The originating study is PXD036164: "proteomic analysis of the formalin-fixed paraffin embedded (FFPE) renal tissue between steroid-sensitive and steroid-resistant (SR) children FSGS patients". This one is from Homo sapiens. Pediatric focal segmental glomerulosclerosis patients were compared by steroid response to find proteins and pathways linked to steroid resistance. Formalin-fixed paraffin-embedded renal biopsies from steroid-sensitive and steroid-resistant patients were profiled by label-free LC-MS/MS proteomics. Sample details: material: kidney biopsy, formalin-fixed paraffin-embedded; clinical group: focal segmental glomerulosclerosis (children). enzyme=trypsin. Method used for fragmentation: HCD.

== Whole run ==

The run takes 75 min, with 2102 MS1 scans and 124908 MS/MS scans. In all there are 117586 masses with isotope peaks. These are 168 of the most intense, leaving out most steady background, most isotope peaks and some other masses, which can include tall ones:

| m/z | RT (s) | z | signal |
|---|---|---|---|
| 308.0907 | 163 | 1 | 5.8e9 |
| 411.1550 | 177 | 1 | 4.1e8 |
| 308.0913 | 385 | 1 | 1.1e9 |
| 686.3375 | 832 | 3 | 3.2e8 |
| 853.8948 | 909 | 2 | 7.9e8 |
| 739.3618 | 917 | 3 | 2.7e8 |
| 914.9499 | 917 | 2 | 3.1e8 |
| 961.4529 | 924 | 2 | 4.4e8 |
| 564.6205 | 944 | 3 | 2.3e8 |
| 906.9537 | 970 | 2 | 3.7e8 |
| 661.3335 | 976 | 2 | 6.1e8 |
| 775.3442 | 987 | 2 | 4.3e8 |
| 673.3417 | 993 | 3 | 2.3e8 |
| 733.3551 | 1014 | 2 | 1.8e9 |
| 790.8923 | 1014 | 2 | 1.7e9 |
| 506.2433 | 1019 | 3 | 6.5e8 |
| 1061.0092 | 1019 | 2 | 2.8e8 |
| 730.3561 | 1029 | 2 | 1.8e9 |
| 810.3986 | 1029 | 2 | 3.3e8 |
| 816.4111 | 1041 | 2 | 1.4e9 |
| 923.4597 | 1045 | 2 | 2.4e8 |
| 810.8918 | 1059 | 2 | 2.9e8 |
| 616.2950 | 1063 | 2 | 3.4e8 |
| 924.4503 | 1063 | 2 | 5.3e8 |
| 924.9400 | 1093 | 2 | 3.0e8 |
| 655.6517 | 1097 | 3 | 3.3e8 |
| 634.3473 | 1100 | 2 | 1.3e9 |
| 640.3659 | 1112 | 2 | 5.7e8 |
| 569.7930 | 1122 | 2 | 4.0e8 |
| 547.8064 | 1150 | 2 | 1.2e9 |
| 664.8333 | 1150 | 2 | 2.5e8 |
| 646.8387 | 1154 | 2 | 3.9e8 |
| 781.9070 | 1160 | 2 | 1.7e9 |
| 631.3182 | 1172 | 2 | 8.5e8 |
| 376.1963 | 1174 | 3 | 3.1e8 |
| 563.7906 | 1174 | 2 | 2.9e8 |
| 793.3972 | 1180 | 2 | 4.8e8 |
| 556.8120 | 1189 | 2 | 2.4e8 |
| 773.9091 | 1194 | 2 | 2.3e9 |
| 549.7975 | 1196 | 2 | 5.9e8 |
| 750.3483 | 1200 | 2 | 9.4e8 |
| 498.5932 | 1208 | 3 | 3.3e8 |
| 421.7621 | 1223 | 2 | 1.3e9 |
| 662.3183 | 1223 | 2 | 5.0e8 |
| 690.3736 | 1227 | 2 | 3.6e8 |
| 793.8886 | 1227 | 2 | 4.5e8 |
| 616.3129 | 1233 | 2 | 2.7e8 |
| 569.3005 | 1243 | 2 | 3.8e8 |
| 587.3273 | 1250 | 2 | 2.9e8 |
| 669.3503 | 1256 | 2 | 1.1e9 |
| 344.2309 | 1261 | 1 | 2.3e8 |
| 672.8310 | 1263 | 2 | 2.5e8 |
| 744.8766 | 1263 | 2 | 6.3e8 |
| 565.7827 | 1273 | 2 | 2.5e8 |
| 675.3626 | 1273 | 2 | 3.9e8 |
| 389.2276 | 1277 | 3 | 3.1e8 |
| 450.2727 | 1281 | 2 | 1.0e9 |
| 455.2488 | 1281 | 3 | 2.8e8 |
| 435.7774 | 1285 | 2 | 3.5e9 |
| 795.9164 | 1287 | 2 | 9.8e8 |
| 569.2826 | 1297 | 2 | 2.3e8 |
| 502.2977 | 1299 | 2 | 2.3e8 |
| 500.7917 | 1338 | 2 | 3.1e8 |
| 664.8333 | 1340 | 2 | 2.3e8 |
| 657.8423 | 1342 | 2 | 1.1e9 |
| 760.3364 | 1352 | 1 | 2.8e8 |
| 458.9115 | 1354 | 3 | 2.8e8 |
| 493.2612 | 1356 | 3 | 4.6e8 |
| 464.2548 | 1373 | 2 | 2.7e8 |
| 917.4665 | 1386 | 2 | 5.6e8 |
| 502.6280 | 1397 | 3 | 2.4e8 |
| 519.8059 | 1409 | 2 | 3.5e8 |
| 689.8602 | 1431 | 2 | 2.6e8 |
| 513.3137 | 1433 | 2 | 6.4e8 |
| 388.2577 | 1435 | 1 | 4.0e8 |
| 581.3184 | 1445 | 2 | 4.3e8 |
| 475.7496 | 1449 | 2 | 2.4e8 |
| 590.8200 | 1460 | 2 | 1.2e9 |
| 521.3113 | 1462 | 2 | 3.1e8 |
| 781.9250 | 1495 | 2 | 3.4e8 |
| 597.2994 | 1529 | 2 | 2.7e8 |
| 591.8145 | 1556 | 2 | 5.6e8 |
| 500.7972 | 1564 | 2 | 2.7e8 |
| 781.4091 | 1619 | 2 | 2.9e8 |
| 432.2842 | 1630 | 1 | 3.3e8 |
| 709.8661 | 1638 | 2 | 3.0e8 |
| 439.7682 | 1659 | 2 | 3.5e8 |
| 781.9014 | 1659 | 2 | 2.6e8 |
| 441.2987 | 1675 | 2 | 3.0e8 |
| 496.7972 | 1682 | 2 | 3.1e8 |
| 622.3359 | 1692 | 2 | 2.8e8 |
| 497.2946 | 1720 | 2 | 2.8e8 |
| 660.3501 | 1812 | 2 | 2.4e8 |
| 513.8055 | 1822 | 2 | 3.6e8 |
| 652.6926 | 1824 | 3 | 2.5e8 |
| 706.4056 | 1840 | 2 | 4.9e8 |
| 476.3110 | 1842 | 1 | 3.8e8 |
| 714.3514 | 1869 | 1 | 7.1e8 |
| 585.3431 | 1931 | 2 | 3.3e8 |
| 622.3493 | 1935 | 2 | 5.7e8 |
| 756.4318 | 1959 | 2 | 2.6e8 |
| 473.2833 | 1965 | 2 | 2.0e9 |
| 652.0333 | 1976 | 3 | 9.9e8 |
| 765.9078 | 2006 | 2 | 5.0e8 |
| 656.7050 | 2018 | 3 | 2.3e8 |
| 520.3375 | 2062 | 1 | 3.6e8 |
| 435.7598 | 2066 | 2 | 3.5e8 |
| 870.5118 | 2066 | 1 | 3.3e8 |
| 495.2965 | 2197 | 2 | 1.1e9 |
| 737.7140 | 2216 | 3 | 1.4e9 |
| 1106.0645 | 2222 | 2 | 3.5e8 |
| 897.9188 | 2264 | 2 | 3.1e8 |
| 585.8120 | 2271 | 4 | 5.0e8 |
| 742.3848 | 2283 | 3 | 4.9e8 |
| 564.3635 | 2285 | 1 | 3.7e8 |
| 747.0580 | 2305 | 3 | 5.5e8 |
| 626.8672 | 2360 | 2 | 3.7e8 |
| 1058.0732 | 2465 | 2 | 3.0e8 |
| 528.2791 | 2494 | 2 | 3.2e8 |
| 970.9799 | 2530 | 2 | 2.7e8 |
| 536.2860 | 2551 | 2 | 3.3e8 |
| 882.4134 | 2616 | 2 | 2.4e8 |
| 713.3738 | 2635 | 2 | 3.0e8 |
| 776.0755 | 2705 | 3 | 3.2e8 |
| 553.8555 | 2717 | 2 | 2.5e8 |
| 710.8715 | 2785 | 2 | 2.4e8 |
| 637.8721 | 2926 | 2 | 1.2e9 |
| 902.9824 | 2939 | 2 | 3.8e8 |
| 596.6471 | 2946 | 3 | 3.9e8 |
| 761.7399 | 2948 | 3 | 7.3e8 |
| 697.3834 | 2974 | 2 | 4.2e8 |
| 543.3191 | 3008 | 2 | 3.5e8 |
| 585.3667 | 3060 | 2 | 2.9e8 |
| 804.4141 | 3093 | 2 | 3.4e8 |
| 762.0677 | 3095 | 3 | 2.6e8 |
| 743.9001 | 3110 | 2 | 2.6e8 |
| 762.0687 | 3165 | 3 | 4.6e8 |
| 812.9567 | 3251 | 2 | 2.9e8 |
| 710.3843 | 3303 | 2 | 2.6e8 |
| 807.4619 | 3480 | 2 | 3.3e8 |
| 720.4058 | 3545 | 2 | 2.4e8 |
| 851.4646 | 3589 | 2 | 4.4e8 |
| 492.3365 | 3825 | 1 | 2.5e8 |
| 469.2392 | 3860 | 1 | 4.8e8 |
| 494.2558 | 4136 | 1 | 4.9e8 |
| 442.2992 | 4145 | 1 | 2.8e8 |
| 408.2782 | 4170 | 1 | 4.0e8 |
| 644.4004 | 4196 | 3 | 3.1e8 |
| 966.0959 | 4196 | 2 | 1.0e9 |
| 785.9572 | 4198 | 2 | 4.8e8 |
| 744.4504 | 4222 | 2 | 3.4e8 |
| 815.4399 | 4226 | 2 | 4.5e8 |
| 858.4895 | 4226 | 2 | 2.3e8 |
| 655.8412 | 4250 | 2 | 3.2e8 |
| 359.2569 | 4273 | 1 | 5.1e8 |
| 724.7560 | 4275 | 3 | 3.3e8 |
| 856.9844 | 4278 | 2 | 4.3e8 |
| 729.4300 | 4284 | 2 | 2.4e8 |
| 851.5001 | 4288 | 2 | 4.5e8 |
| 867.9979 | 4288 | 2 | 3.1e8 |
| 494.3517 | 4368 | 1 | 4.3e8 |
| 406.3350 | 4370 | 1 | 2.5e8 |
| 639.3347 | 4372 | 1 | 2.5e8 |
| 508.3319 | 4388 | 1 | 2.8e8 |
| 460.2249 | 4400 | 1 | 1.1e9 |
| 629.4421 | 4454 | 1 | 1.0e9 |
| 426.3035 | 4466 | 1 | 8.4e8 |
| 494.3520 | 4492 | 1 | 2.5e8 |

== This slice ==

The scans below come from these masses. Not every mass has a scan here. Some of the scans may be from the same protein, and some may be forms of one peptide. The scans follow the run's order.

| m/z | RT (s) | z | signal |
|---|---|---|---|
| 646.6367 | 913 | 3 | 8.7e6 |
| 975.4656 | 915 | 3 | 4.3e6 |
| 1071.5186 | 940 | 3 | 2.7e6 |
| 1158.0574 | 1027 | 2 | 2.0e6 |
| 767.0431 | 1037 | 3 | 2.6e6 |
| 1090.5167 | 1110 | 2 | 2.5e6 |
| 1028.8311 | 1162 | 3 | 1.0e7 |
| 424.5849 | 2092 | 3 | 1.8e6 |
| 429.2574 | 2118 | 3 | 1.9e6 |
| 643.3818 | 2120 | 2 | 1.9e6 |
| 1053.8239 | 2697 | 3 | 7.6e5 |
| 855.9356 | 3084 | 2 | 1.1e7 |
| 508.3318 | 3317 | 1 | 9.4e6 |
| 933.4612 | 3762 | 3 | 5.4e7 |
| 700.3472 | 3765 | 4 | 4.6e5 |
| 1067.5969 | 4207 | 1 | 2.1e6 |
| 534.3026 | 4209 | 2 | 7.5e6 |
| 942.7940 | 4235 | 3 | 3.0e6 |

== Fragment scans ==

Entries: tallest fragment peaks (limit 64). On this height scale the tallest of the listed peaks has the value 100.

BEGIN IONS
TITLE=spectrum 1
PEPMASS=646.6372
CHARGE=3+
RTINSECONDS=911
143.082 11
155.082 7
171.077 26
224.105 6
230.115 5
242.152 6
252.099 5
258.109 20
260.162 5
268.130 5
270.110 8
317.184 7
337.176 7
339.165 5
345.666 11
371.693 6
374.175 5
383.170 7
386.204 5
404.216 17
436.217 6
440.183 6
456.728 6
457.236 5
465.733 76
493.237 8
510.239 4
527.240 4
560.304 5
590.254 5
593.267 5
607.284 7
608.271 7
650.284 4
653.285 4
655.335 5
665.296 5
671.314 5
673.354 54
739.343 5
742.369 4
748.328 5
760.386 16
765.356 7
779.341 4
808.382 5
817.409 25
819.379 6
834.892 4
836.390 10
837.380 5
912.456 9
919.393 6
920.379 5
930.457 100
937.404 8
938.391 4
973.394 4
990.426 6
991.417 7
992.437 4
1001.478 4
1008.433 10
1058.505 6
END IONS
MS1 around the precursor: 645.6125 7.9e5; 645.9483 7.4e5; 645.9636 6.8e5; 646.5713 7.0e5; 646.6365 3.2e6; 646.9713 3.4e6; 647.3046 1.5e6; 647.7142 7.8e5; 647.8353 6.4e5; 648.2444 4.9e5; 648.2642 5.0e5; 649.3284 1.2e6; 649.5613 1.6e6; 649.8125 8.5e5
Assignment: DGPP(ox)GPAGNTGAP(ox)GSP(ox)GVSGP(ox)K (70%) / something else (30%)
From: Collagen alpha-1(III) chain (COL3A1, P02461), if the peptide is right
Fragment matches: 930.457 y10+ | 465.733 y10++ | 673.354 y7+ | 171.077 internal P(ox)G | 817.409 y9+ | 258.109 internal P(ox)GS | 404.216 y4+ | 760.386 y8+ | 143.082 internal P(ox)G-CO | 1008.433 b12+ | 912.456 y10-H2O+ | 937.404 b11+ | 270.110 b3+ | 608.271 b7+ | 155.082 internal GP | 991.417 b12-NH3+ | 317.184 y3+ | 337.176 y7++ | 1058.505 y12+ | 440.183 b5+ | 242.152 y2-H2O+ | 371.693 y8-H2O++ | 990.426 b12-H2O+ | 919.393 b11-H2O+ | 456.728 y10-H2O++ | 230.115 internal TGA | 590.254 b7-H2O+ | 920.379 b11-NH3+ | 386.204 y4-H2O+ | 260.162 y2+ | 655.335 y7-H2O+ | 252.099 b3-H2O+ | 560.304 y6+ | 665.296 b8+ | 268.130 internal GPP(ox) | 339.165 internal P(ox)GPA | 1001.478 y11+ | 834.892 y19++ | 779.341 b9+ | 742.369 y8-H2O+

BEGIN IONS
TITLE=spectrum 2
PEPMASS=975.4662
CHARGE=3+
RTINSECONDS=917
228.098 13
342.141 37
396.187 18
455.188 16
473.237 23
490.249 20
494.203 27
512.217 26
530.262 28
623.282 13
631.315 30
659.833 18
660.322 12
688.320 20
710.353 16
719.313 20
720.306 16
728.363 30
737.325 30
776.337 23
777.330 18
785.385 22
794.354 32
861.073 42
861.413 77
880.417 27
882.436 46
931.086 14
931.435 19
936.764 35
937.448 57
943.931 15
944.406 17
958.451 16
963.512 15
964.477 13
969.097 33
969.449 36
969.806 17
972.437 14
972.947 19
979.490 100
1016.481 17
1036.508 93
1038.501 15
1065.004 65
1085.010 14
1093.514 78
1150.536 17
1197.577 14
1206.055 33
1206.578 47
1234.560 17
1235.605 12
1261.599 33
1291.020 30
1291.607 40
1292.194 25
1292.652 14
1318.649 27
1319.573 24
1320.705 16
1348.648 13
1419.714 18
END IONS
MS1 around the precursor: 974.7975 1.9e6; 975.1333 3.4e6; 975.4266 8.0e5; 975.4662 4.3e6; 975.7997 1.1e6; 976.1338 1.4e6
Assignment: GGP(ox)GGP(ox)GPQGP(ox)P(ox)GKNGETGPQGPPGPTGPGGDK (35%) / something else (65%)
From: Collagen alpha-1(III) chain (COL3A1, P02461), if the peptide is right
Fragment matches: 979.490 y11+ | 1036.508 y12+ | 937.448 y31+++ | 882.436 y10+ | 1291.607 a15+ | 342.141 b5+ | 969.449 parent-H2O+++ | 1261.599 y14+ | 794.354 b10+ | 631.315 y7+ | 737.325 b9+ | 728.363 y8+ | 530.262 y6+ | 1318.649 y15+ | 494.203 b7-H2O+ | 512.217 b7+ | 1319.573 b15+ | 776.337 b10-H2O+ | 473.237 y5+ | 785.385 y9+ | 719.313 b9-H2O+ | 490.249 y11++ | 777.330 b10-NH3+ | 1419.714 y16+ | 659.833 y15++ | 455.188 b6+ | 710.353 y16++ | 720.306 b9-NH3+ | 228.098 b3+ | 1235.605 y27++

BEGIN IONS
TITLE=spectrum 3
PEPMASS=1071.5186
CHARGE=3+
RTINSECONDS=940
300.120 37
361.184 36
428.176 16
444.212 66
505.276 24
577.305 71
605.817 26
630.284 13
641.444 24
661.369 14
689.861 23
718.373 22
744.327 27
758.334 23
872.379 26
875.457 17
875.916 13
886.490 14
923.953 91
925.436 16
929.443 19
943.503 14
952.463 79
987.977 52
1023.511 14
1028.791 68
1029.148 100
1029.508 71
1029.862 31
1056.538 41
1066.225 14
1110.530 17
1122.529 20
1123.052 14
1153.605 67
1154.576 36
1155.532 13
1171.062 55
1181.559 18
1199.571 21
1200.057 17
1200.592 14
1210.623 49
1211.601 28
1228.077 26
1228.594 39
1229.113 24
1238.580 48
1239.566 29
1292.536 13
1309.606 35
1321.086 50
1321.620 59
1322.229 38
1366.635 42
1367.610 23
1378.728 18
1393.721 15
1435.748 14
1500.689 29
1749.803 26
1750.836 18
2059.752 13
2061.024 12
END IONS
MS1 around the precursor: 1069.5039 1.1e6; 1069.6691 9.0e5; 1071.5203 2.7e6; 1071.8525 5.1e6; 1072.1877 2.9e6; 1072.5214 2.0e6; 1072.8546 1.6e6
Assignment: no confident match

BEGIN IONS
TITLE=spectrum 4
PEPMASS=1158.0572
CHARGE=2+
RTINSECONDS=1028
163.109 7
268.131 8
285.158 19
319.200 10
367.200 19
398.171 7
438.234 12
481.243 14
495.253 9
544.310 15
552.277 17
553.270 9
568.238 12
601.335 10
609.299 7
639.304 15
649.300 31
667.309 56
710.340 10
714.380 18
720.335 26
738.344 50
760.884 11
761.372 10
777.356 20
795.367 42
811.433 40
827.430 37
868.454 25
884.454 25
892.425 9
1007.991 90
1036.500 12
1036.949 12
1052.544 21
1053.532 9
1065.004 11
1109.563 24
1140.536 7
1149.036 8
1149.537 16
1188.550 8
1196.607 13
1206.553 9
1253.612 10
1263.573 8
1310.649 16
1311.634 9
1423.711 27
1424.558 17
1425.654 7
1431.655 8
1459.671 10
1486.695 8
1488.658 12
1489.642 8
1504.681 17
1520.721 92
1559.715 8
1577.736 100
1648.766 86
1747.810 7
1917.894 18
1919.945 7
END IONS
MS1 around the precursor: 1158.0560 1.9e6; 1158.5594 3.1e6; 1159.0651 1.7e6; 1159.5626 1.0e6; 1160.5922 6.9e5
Assignment: no confident match

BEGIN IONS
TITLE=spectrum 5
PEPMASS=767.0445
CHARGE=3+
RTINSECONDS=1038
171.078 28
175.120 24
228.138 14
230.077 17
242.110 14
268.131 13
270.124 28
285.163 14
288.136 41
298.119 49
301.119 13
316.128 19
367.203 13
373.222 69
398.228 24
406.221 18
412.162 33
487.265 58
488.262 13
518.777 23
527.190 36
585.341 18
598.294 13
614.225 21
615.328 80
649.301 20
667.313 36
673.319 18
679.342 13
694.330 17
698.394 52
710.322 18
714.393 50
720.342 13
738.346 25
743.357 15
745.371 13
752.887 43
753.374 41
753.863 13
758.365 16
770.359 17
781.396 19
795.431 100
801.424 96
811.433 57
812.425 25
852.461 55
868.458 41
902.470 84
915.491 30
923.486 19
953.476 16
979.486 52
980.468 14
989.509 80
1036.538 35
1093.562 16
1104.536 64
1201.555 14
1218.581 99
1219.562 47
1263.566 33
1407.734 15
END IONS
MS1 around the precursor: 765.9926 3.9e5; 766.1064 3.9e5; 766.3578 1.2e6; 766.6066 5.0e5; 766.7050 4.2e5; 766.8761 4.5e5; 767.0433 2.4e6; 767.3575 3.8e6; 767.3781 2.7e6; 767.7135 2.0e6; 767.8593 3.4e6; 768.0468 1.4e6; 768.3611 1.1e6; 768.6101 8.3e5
Assignment: GEGGPP(ox)GVAGPP(ox)GGSGPAGP(ox)P(ox)GPQGVK (25%) / GEGGPP(ox)GVAGPP(ox)GGSGP(ox)AGPP(ox)GPQGVK (10%) / something else (65%)
Localization is not certain.
From: Collagen alpha-1(III) chain (COL3A1, P02461), if the peptide is right
Fragment matches (first sequence): 811.433 y8+ | 698.394 y7+ | 752.887 y17++ | 868.458 y9+ | 667.313 b8+ | 1036.538 y11+ | 1263.566 b16+ | 738.346 b9+ | 518.777 y11++ | 649.301 b8-H2O+ | 781.396 y18++ | 406.221 y8++ | 585.341 y6+ | 1093.562 y12+ | 228.138 internal GVA | 720.342 b9-H2O+ | 268.131 internal GPP(ox) | 301.119 b4+ | 367.203 internal PP(ox)GV

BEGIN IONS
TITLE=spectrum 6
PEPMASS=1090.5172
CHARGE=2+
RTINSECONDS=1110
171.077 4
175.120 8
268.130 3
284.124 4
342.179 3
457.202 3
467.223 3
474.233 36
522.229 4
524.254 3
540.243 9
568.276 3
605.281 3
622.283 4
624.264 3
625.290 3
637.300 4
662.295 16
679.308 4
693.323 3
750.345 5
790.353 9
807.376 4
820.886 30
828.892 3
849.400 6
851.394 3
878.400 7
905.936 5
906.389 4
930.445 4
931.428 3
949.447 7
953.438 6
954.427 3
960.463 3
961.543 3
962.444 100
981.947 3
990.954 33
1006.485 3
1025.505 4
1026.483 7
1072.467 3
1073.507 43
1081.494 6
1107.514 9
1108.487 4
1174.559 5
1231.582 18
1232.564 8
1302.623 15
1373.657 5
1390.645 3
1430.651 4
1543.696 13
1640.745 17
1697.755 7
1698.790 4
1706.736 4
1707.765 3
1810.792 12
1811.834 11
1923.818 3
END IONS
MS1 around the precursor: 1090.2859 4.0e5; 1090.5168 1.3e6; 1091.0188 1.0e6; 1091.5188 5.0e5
Assignment: GAAGP(ox)P(ox)GPP(ox)GAAGTP(ox)GLQGMP(ox)GER (75%) / something else (25%)
From: Collagen alpha-1(III) chain (COL3A1, P02461), if the peptide is right
Fragment matches: 962.444 y20++ | 1073.507 y10+ | 474.233 y4+ | 990.954 y21++ | 820.886 y17++ | 1231.582 y12+ | 1640.745 y17+ | 662.295 y6+ | 1302.623 y13+ | 1543.696 y16+ | 790.353 y7+ | 1107.514 b14+ | 540.243 b7+ | 175.120 y1+ | 1026.483 y22++ | 949.447 b12+ | 878.400 b11+ | 849.400 y18++ | 1081.494 parent-H2O++ | 953.438 y20-H2O++ | 905.936 y19++ | 750.345 b9+ | 1174.559 y11+ | 1373.657 y14+ | 637.300 b8+ | 1430.651 y15+ | 807.376 b10+ | 171.077 internal GP(ox) | 284.124 internal GP(ox)P(ox) | 522.229 b7-H2O+ | 981.947 y21-H2O++ | 605.281 y5+ | 1390.645 b17+ | 268.130 internal P(ox)GP | 960.463 y9+ | 457.202 y4-NH3+ | 931.428 b12-H2O+

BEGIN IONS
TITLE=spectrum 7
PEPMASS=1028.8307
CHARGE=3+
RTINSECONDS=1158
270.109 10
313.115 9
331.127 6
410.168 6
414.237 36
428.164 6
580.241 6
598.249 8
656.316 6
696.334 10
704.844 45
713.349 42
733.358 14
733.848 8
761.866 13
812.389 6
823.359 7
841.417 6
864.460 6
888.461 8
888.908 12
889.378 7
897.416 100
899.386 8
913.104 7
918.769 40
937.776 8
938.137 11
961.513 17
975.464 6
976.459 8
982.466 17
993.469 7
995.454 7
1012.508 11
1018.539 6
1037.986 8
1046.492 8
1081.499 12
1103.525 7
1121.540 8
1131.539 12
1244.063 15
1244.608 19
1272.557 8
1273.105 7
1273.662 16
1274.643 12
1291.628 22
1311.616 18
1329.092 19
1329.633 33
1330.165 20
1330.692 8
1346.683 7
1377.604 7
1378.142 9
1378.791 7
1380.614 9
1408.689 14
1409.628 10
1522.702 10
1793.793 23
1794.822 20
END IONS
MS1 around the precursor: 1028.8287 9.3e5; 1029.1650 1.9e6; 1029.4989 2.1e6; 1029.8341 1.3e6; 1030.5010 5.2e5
Assignment: GDTGPP(ox)GPQGLQGLP(ox)GTGGPP(ox)GENGKP(ox)GEP(ox)GPK (35%) / something else (65%)
From: Collagen alpha-1(III) chain (COL3A1, P02461), if the peptide is right
Fragment matches: 897.416 y19++ | 704.844 y14++ | 713.349 y7+ | 414.237 y4+ | 1291.628 b14+ | 1311.616 y13+ | 982.466 y21++ | 1408.689 y14+ | 733.358 y15++ | 761.866 y16++ | 1131.539 y24++ | 888.908 y19-NH3++ | 1012.508 y10+ | 1522.702 y16+ | 696.334 y7-NH3+ | 313.115 b4-H2O+ | 1037.986 y22-NH3++ | 598.249 b7+ | 1046.492 y22++ | 1121.540 b12+ | 993.469 b11+ | 823.359 b9+ | 1103.525 b12-H2O+ | 410.168 b5-H2O+ | 975.464 b11-H2O+ | 331.127 b4+ | 812.389 y17++ | 656.316 y13++ | 580.241 b7-H2O+

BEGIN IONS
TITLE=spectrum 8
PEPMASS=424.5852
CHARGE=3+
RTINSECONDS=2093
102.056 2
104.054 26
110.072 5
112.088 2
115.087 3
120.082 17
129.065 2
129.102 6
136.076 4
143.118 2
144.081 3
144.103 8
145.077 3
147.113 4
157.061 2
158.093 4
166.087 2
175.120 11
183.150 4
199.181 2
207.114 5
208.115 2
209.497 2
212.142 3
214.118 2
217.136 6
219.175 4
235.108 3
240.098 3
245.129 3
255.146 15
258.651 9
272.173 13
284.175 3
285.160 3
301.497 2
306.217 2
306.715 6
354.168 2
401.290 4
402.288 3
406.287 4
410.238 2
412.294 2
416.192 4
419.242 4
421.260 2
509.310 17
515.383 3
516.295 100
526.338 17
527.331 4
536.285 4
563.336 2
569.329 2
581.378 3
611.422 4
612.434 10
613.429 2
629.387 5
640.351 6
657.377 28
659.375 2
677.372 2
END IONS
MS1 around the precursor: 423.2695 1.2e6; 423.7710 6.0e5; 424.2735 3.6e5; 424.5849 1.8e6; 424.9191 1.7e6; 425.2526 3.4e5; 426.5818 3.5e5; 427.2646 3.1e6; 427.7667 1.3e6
Assignment: KLAVNMVPFPR (99%)
From: Tubulin beta chain (TUBB, P07437) (or a close relative)
Fragment matches: 516.295 y4+ | 657.377 b6+ | 104.054 immonium M | 509.310 b5-NH3+ | 526.338 b5+ | 120.082 immonium F | 255.146 y2-NH3+ | 272.173 y2+ | 175.120 y1+ | 258.651 y4++ | 640.351 b6-NH3+ | 217.136 internal PF-CO | 629.387 a6+ | 419.242 y3+ | 158.093 y1-NH3+ | 245.129 internal PF | 214.118 internal VN | 412.294 b4+ | 112.088 immonium R-NH3

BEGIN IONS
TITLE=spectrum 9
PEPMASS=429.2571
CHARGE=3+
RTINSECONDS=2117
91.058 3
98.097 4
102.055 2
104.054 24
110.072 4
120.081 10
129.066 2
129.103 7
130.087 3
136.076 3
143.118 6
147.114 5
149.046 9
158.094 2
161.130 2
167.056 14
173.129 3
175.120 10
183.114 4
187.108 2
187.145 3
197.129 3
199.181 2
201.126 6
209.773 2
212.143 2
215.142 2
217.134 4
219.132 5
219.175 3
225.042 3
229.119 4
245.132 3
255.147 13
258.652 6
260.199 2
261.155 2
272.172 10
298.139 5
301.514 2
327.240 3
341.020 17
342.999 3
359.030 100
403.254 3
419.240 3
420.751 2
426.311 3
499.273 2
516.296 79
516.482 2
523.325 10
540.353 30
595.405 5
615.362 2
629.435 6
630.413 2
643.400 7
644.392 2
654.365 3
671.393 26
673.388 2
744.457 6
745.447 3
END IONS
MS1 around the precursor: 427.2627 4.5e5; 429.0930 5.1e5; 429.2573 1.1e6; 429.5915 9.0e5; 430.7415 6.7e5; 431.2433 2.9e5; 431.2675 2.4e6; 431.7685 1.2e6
Relative to scan 8, this peptide measures about 14.02 Da heavier. The peaks in common include scan 8's y1+, y2+, y3+, y4+ and y4++. Shifted by that mass: scan 8's b4+ to 426.311, b5+ to 540.353, b6+ to 671.393.
Assignment: K(me)LAVNMVPFPR (85%) / something else (15%)
From: Tubulin beta chain (TUBB, P07437) (or a close relative)
Fragment matches: 516.296 y4+ | 540.353 b5+ | 671.393 b6+ | 104.054 immonium M | 255.147 y2-NH3+ | 120.081 immonium F | 272.172 y2+ | 175.120 y1+ | 523.325 b5-NH3+ | 643.400 a6+ | 258.652 y4++ | 217.134 internal PF-CO | 245.132 internal PF | 419.240 y3+ | 426.311 b4+ | 654.365 b6-NH3+ | 327.240 b3+ | 197.129 internal VP | 615.362 y5+ | 158.094 y1-NH3+ | 499.273 y4-NH3+

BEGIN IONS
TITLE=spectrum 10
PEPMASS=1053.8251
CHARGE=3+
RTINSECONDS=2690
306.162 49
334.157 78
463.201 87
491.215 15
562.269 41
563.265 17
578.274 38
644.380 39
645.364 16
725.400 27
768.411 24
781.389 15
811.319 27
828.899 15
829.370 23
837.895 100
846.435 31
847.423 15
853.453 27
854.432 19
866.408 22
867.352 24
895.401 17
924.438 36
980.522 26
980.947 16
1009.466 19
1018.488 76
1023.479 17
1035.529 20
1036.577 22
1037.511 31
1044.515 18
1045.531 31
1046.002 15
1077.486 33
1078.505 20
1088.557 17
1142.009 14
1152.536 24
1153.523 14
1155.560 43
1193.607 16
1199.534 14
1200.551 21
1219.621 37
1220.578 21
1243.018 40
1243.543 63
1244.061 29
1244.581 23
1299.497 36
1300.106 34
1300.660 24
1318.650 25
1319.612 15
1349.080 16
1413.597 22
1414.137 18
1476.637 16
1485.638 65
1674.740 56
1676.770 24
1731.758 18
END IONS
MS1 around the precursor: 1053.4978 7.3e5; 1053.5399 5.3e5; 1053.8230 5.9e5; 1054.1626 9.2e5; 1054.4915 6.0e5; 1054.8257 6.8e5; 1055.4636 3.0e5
Assignment: FWEVISDEH(cam)GIDPTGTYHGDSDLQLDR (65%) / something else (35%)
From: Tubulin beta chain (TUBB, P07437), if the peptide is right
Fragment matches: 837.895 y15++ | 463.201 b3+ | 334.157 b2+ | 1018.488 y9+ | 1485.638 b12+ | 1674.740 y15+ | 306.162 a2+ | 1155.560 y10+ | 562.269 b4+ | 644.380 y5+ | 578.274 y10++ | 1077.486 y19++ | 846.435 y7+ | 829.370 y15-NH3++ | 1200.551 b9+ | 895.401 y16++ | 828.899 y15-H2O++ | 1142.009 y20++ | 1199.534 y21++

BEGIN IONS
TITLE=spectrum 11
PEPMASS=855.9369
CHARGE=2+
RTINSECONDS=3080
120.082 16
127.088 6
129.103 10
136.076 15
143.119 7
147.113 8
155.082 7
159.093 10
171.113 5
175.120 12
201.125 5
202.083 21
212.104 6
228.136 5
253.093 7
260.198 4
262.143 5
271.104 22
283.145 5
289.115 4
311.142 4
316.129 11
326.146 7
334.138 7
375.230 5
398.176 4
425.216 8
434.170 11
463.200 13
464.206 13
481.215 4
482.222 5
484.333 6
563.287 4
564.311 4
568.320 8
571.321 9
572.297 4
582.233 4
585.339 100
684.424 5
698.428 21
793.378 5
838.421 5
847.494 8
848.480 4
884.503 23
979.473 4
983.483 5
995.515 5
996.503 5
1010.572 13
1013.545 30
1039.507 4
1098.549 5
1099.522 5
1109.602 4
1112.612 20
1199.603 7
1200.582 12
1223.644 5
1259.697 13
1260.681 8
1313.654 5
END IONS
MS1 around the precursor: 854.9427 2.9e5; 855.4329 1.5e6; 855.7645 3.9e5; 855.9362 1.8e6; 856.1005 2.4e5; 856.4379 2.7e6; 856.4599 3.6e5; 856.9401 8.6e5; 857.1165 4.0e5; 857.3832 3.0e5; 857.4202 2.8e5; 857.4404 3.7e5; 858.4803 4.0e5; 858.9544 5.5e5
Assignment: unidentified

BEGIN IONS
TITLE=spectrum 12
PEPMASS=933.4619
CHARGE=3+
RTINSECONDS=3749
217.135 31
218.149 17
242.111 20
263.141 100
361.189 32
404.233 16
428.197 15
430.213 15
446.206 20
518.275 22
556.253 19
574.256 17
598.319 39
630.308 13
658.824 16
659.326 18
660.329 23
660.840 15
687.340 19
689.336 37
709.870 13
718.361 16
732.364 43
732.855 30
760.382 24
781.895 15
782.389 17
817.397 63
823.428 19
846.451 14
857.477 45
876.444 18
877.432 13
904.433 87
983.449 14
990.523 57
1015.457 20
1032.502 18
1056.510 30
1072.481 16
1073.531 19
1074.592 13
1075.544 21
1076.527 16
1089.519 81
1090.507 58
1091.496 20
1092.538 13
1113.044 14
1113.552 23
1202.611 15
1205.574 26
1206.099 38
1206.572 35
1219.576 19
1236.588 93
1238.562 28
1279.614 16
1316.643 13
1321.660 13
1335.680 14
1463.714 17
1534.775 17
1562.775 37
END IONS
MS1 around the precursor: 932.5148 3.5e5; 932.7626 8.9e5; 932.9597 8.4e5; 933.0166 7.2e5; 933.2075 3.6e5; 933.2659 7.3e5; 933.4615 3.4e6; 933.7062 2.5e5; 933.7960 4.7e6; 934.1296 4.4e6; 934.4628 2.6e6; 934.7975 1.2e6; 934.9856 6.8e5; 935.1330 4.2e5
Assignment: SGPFGQIFRPDNFVFGQSGAGNNWAK (99%)
From: Tubulin beta chain (TUBB, P07437) (or a close relative)
Fragment matches: 1236.588 y12+ | 904.433 y9+ | 1089.519 y11+ | 817.397 y8+ | 990.523 b9+ | 732.364 b13++ | 689.336 y6+ | 1562.775 b14+ | 361.189 internal NFV | 1056.510 y19++ | 732.855 y14-H2O++ | 1205.574 y22++ | 760.382 y7+ | 1113.552 y20++ iso1 | 518.275 y4+ | 242.111 b3+ | 446.206 b5+ | 1015.457 y10-NH3+ | 687.340 b7+ | 556.253 b6-H2O+ | 1032.502 y10+ | 659.326 y13-H2O++ | 1463.714 b13+ | 218.149 y2+ | 574.256 b6+ | 404.233 y3+ | 1072.481 y11-NH3+ | 658.824 b12++ | 430.213 internal PFGQ | 781.895 b14++ | 1202.611 b11+ | 428.197 b5-H2O+ | 1113.044 y20++ | 1316.643 b12+

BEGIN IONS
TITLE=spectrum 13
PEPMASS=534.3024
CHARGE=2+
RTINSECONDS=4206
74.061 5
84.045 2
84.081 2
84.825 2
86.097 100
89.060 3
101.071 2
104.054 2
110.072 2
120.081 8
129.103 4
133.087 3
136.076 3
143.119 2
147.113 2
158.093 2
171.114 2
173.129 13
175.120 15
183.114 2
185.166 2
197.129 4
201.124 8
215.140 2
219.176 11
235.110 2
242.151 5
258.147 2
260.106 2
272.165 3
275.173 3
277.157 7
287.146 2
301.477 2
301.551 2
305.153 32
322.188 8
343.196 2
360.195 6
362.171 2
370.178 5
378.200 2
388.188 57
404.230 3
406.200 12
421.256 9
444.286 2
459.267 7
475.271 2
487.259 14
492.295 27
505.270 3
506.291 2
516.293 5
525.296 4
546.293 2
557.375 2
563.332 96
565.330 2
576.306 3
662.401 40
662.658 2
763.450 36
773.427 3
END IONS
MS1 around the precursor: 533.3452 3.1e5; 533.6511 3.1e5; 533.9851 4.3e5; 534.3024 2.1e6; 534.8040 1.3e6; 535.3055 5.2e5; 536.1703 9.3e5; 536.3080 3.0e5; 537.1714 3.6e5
Assignment: (fo)-YLTVAAVFR (90%)
From: Tubulin beta chain (TUBB, P07437) (or a close relative)
Fragment matches: 86.097 immonium L/I | 563.332 y5+ | 388.188 b3-H2O+ | 662.401 y6+ | 763.450 y7+ | 305.153 b2+ | 492.295 y4+ | 175.120 y1+ | 487.259 b4-H2O+ | 173.129 internal TV-CO | 406.200 b3+ | 421.256 y3+ | 120.081 immonium F | 322.188 y2+ | 201.124 internal TV | 277.157 a2+ | 74.061 immonium T | 242.151 internal VAA | 525.296 parent-H2O++ | 197.129 internal LT-H2O | 136.076 immonium Y | 505.270 b4+ | 404.230 y3-NH3+ | 576.306 b5+ | 378.200 a3+ | 171.114 internal VA | 158.093 y1-NH3+ | 215.140 internal LT | 183.114 internal TV-H2O | 343.196 internal TVAA | 143.119 internal VA-CO | 475.271 y4-NH3+

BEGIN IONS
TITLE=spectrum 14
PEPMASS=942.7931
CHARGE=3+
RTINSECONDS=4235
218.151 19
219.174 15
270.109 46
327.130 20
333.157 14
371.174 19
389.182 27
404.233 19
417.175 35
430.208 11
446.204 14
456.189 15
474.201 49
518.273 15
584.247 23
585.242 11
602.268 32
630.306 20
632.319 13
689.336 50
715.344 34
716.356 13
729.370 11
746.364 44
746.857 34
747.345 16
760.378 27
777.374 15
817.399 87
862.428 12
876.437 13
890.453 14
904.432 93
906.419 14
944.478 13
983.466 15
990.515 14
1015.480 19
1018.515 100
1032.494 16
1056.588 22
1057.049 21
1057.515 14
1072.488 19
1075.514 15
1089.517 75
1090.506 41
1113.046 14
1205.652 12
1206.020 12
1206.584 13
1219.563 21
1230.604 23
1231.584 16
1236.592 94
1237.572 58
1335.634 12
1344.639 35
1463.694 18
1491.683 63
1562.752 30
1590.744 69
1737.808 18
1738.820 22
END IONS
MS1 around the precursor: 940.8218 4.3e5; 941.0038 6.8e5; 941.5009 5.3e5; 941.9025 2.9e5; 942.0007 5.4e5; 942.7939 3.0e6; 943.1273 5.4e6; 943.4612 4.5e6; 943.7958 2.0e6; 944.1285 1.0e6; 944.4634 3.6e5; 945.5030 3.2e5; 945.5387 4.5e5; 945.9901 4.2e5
Against scan 12, this peptide measures about 27.99 Da heavier. Recurring here: that scan's y6+, y7+, y8+, y9+, y10+, y11+, y12+ and y20++. Shifted by that mass: scan 12's b3+ to 270.109, b5+ to 474.201, b7+ to 715.344, b9+ to 1018.515, b11+ to 1230.604.
Assignment: (fo)-SGPFGQIFRPDNFVFGQSGAGNNWAK (90%)
From: Tubulin beta chain (TUBB, P07437) (or a close relative)
Fragment matches: 1018.515 b9+ | 1236.592 y12+ | 904.432 y9+ | 817.399 y8+ | 1089.517 y11+ | 1590.744 b14+ | 1491.683 b13+ | 689.336 y6+ | 474.201 b5+ | 270.109 b3+ | 746.364 b13++ | 417.175 b4+ | 1344.639 b12+ | 715.344 b7+ | 602.268 b6+ | 389.182 a4+ | 760.378 y7+ | 1230.604 b11+ | 584.247 b6-H2O+ | 1738.820 b15+ iso1 | 1219.563 y12-NH3+ | 327.130 internal PDN | 1072.488 y11-NH3+ | 218.151 y2+ | 404.233 y3+ | 1737.808 b15+ | 1032.494 y10+ | 518.273 y4+ | 456.189 b5-H2O+ | 990.515 a9+ | 1113.046 y20++ | 333.157 internal FGQ | 446.204 a5+ | 632.319 y5+ | 1335.634 y13+ | 430.208 internal PFGQ

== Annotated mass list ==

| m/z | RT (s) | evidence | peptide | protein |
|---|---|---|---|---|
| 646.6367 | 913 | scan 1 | DGPP(ox)GPAGNTGAP(ox)GSP(ox)GVSGP(ox)K (uncertain) | COL3A1, if the peptide is right |
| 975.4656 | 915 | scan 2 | GGP(ox)GGP(ox)GPQGP(ox)P(ox)GKNGETGPQGPPGPTGPGGDK (only a guess) | COL3A1, if the peptide is right |
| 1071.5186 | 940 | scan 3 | unknown | - |
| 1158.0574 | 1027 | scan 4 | unknown | - |
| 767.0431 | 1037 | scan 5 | GEGGPP(ox)GVAGPP(ox)GGSGPAGP(ox)P(ox)GPQGVK (only a guess) | COL3A1, if the peptide is right |
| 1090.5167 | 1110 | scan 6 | GAAGP(ox)P(ox)GPP(ox)GAAGTP(ox)GLQGMP(ox)GER (uncertain) | COL3A1, if the peptide is right |
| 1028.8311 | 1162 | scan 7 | GDTGPP(ox)GPQGLQGLP(ox)GTGGPP(ox)GENGKP(ox)GEP(ox)GPK (only a guess) | COL3A1, if the peptide is right |
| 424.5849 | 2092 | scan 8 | KLAVNMVPFPR | TUBB (or a close relative) |
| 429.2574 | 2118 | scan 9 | K(me)LAVNMVPFPR | TUBB (or a close relative) |
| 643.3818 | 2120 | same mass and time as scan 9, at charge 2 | K(me)LAVNMVPFPR | TUBB (or a close relative) |
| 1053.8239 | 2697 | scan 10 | FWEVISDEH(cam)GIDPTGTYHGDSDLQLDR (uncertain) | TUBB, if the peptide is right |
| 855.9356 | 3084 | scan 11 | unknown | - |
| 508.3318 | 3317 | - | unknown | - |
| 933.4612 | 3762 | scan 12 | SGPFGQIFRPDNFVFGQSGAGNNWAK | TUBB (or a close relative) |
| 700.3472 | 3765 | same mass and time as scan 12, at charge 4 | SGPFGQIFRPDNFVFGQSGAGNNWAK | TUBB (or a close relative) |
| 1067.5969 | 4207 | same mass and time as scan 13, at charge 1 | (fo)-YLTVAAVFR | TUBB (or a close relative) |
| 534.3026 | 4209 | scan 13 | (fo)-YLTVAAVFR | TUBB (or a close relative) |
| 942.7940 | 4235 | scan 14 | (fo)-SGPFGQIFRPDNFVFGQSGAGNNWAK | TUBB (or a close relative) |

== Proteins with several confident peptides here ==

- Scans 8, 9, 12, 13 and 14: 3 peptides of Tubulin beta chain (TUBB, P07437). These scans cover residues 78-103, 252-262 and 310-318 of its 444 residues. Each could also come from a close relative. Scan 10 may belong here too.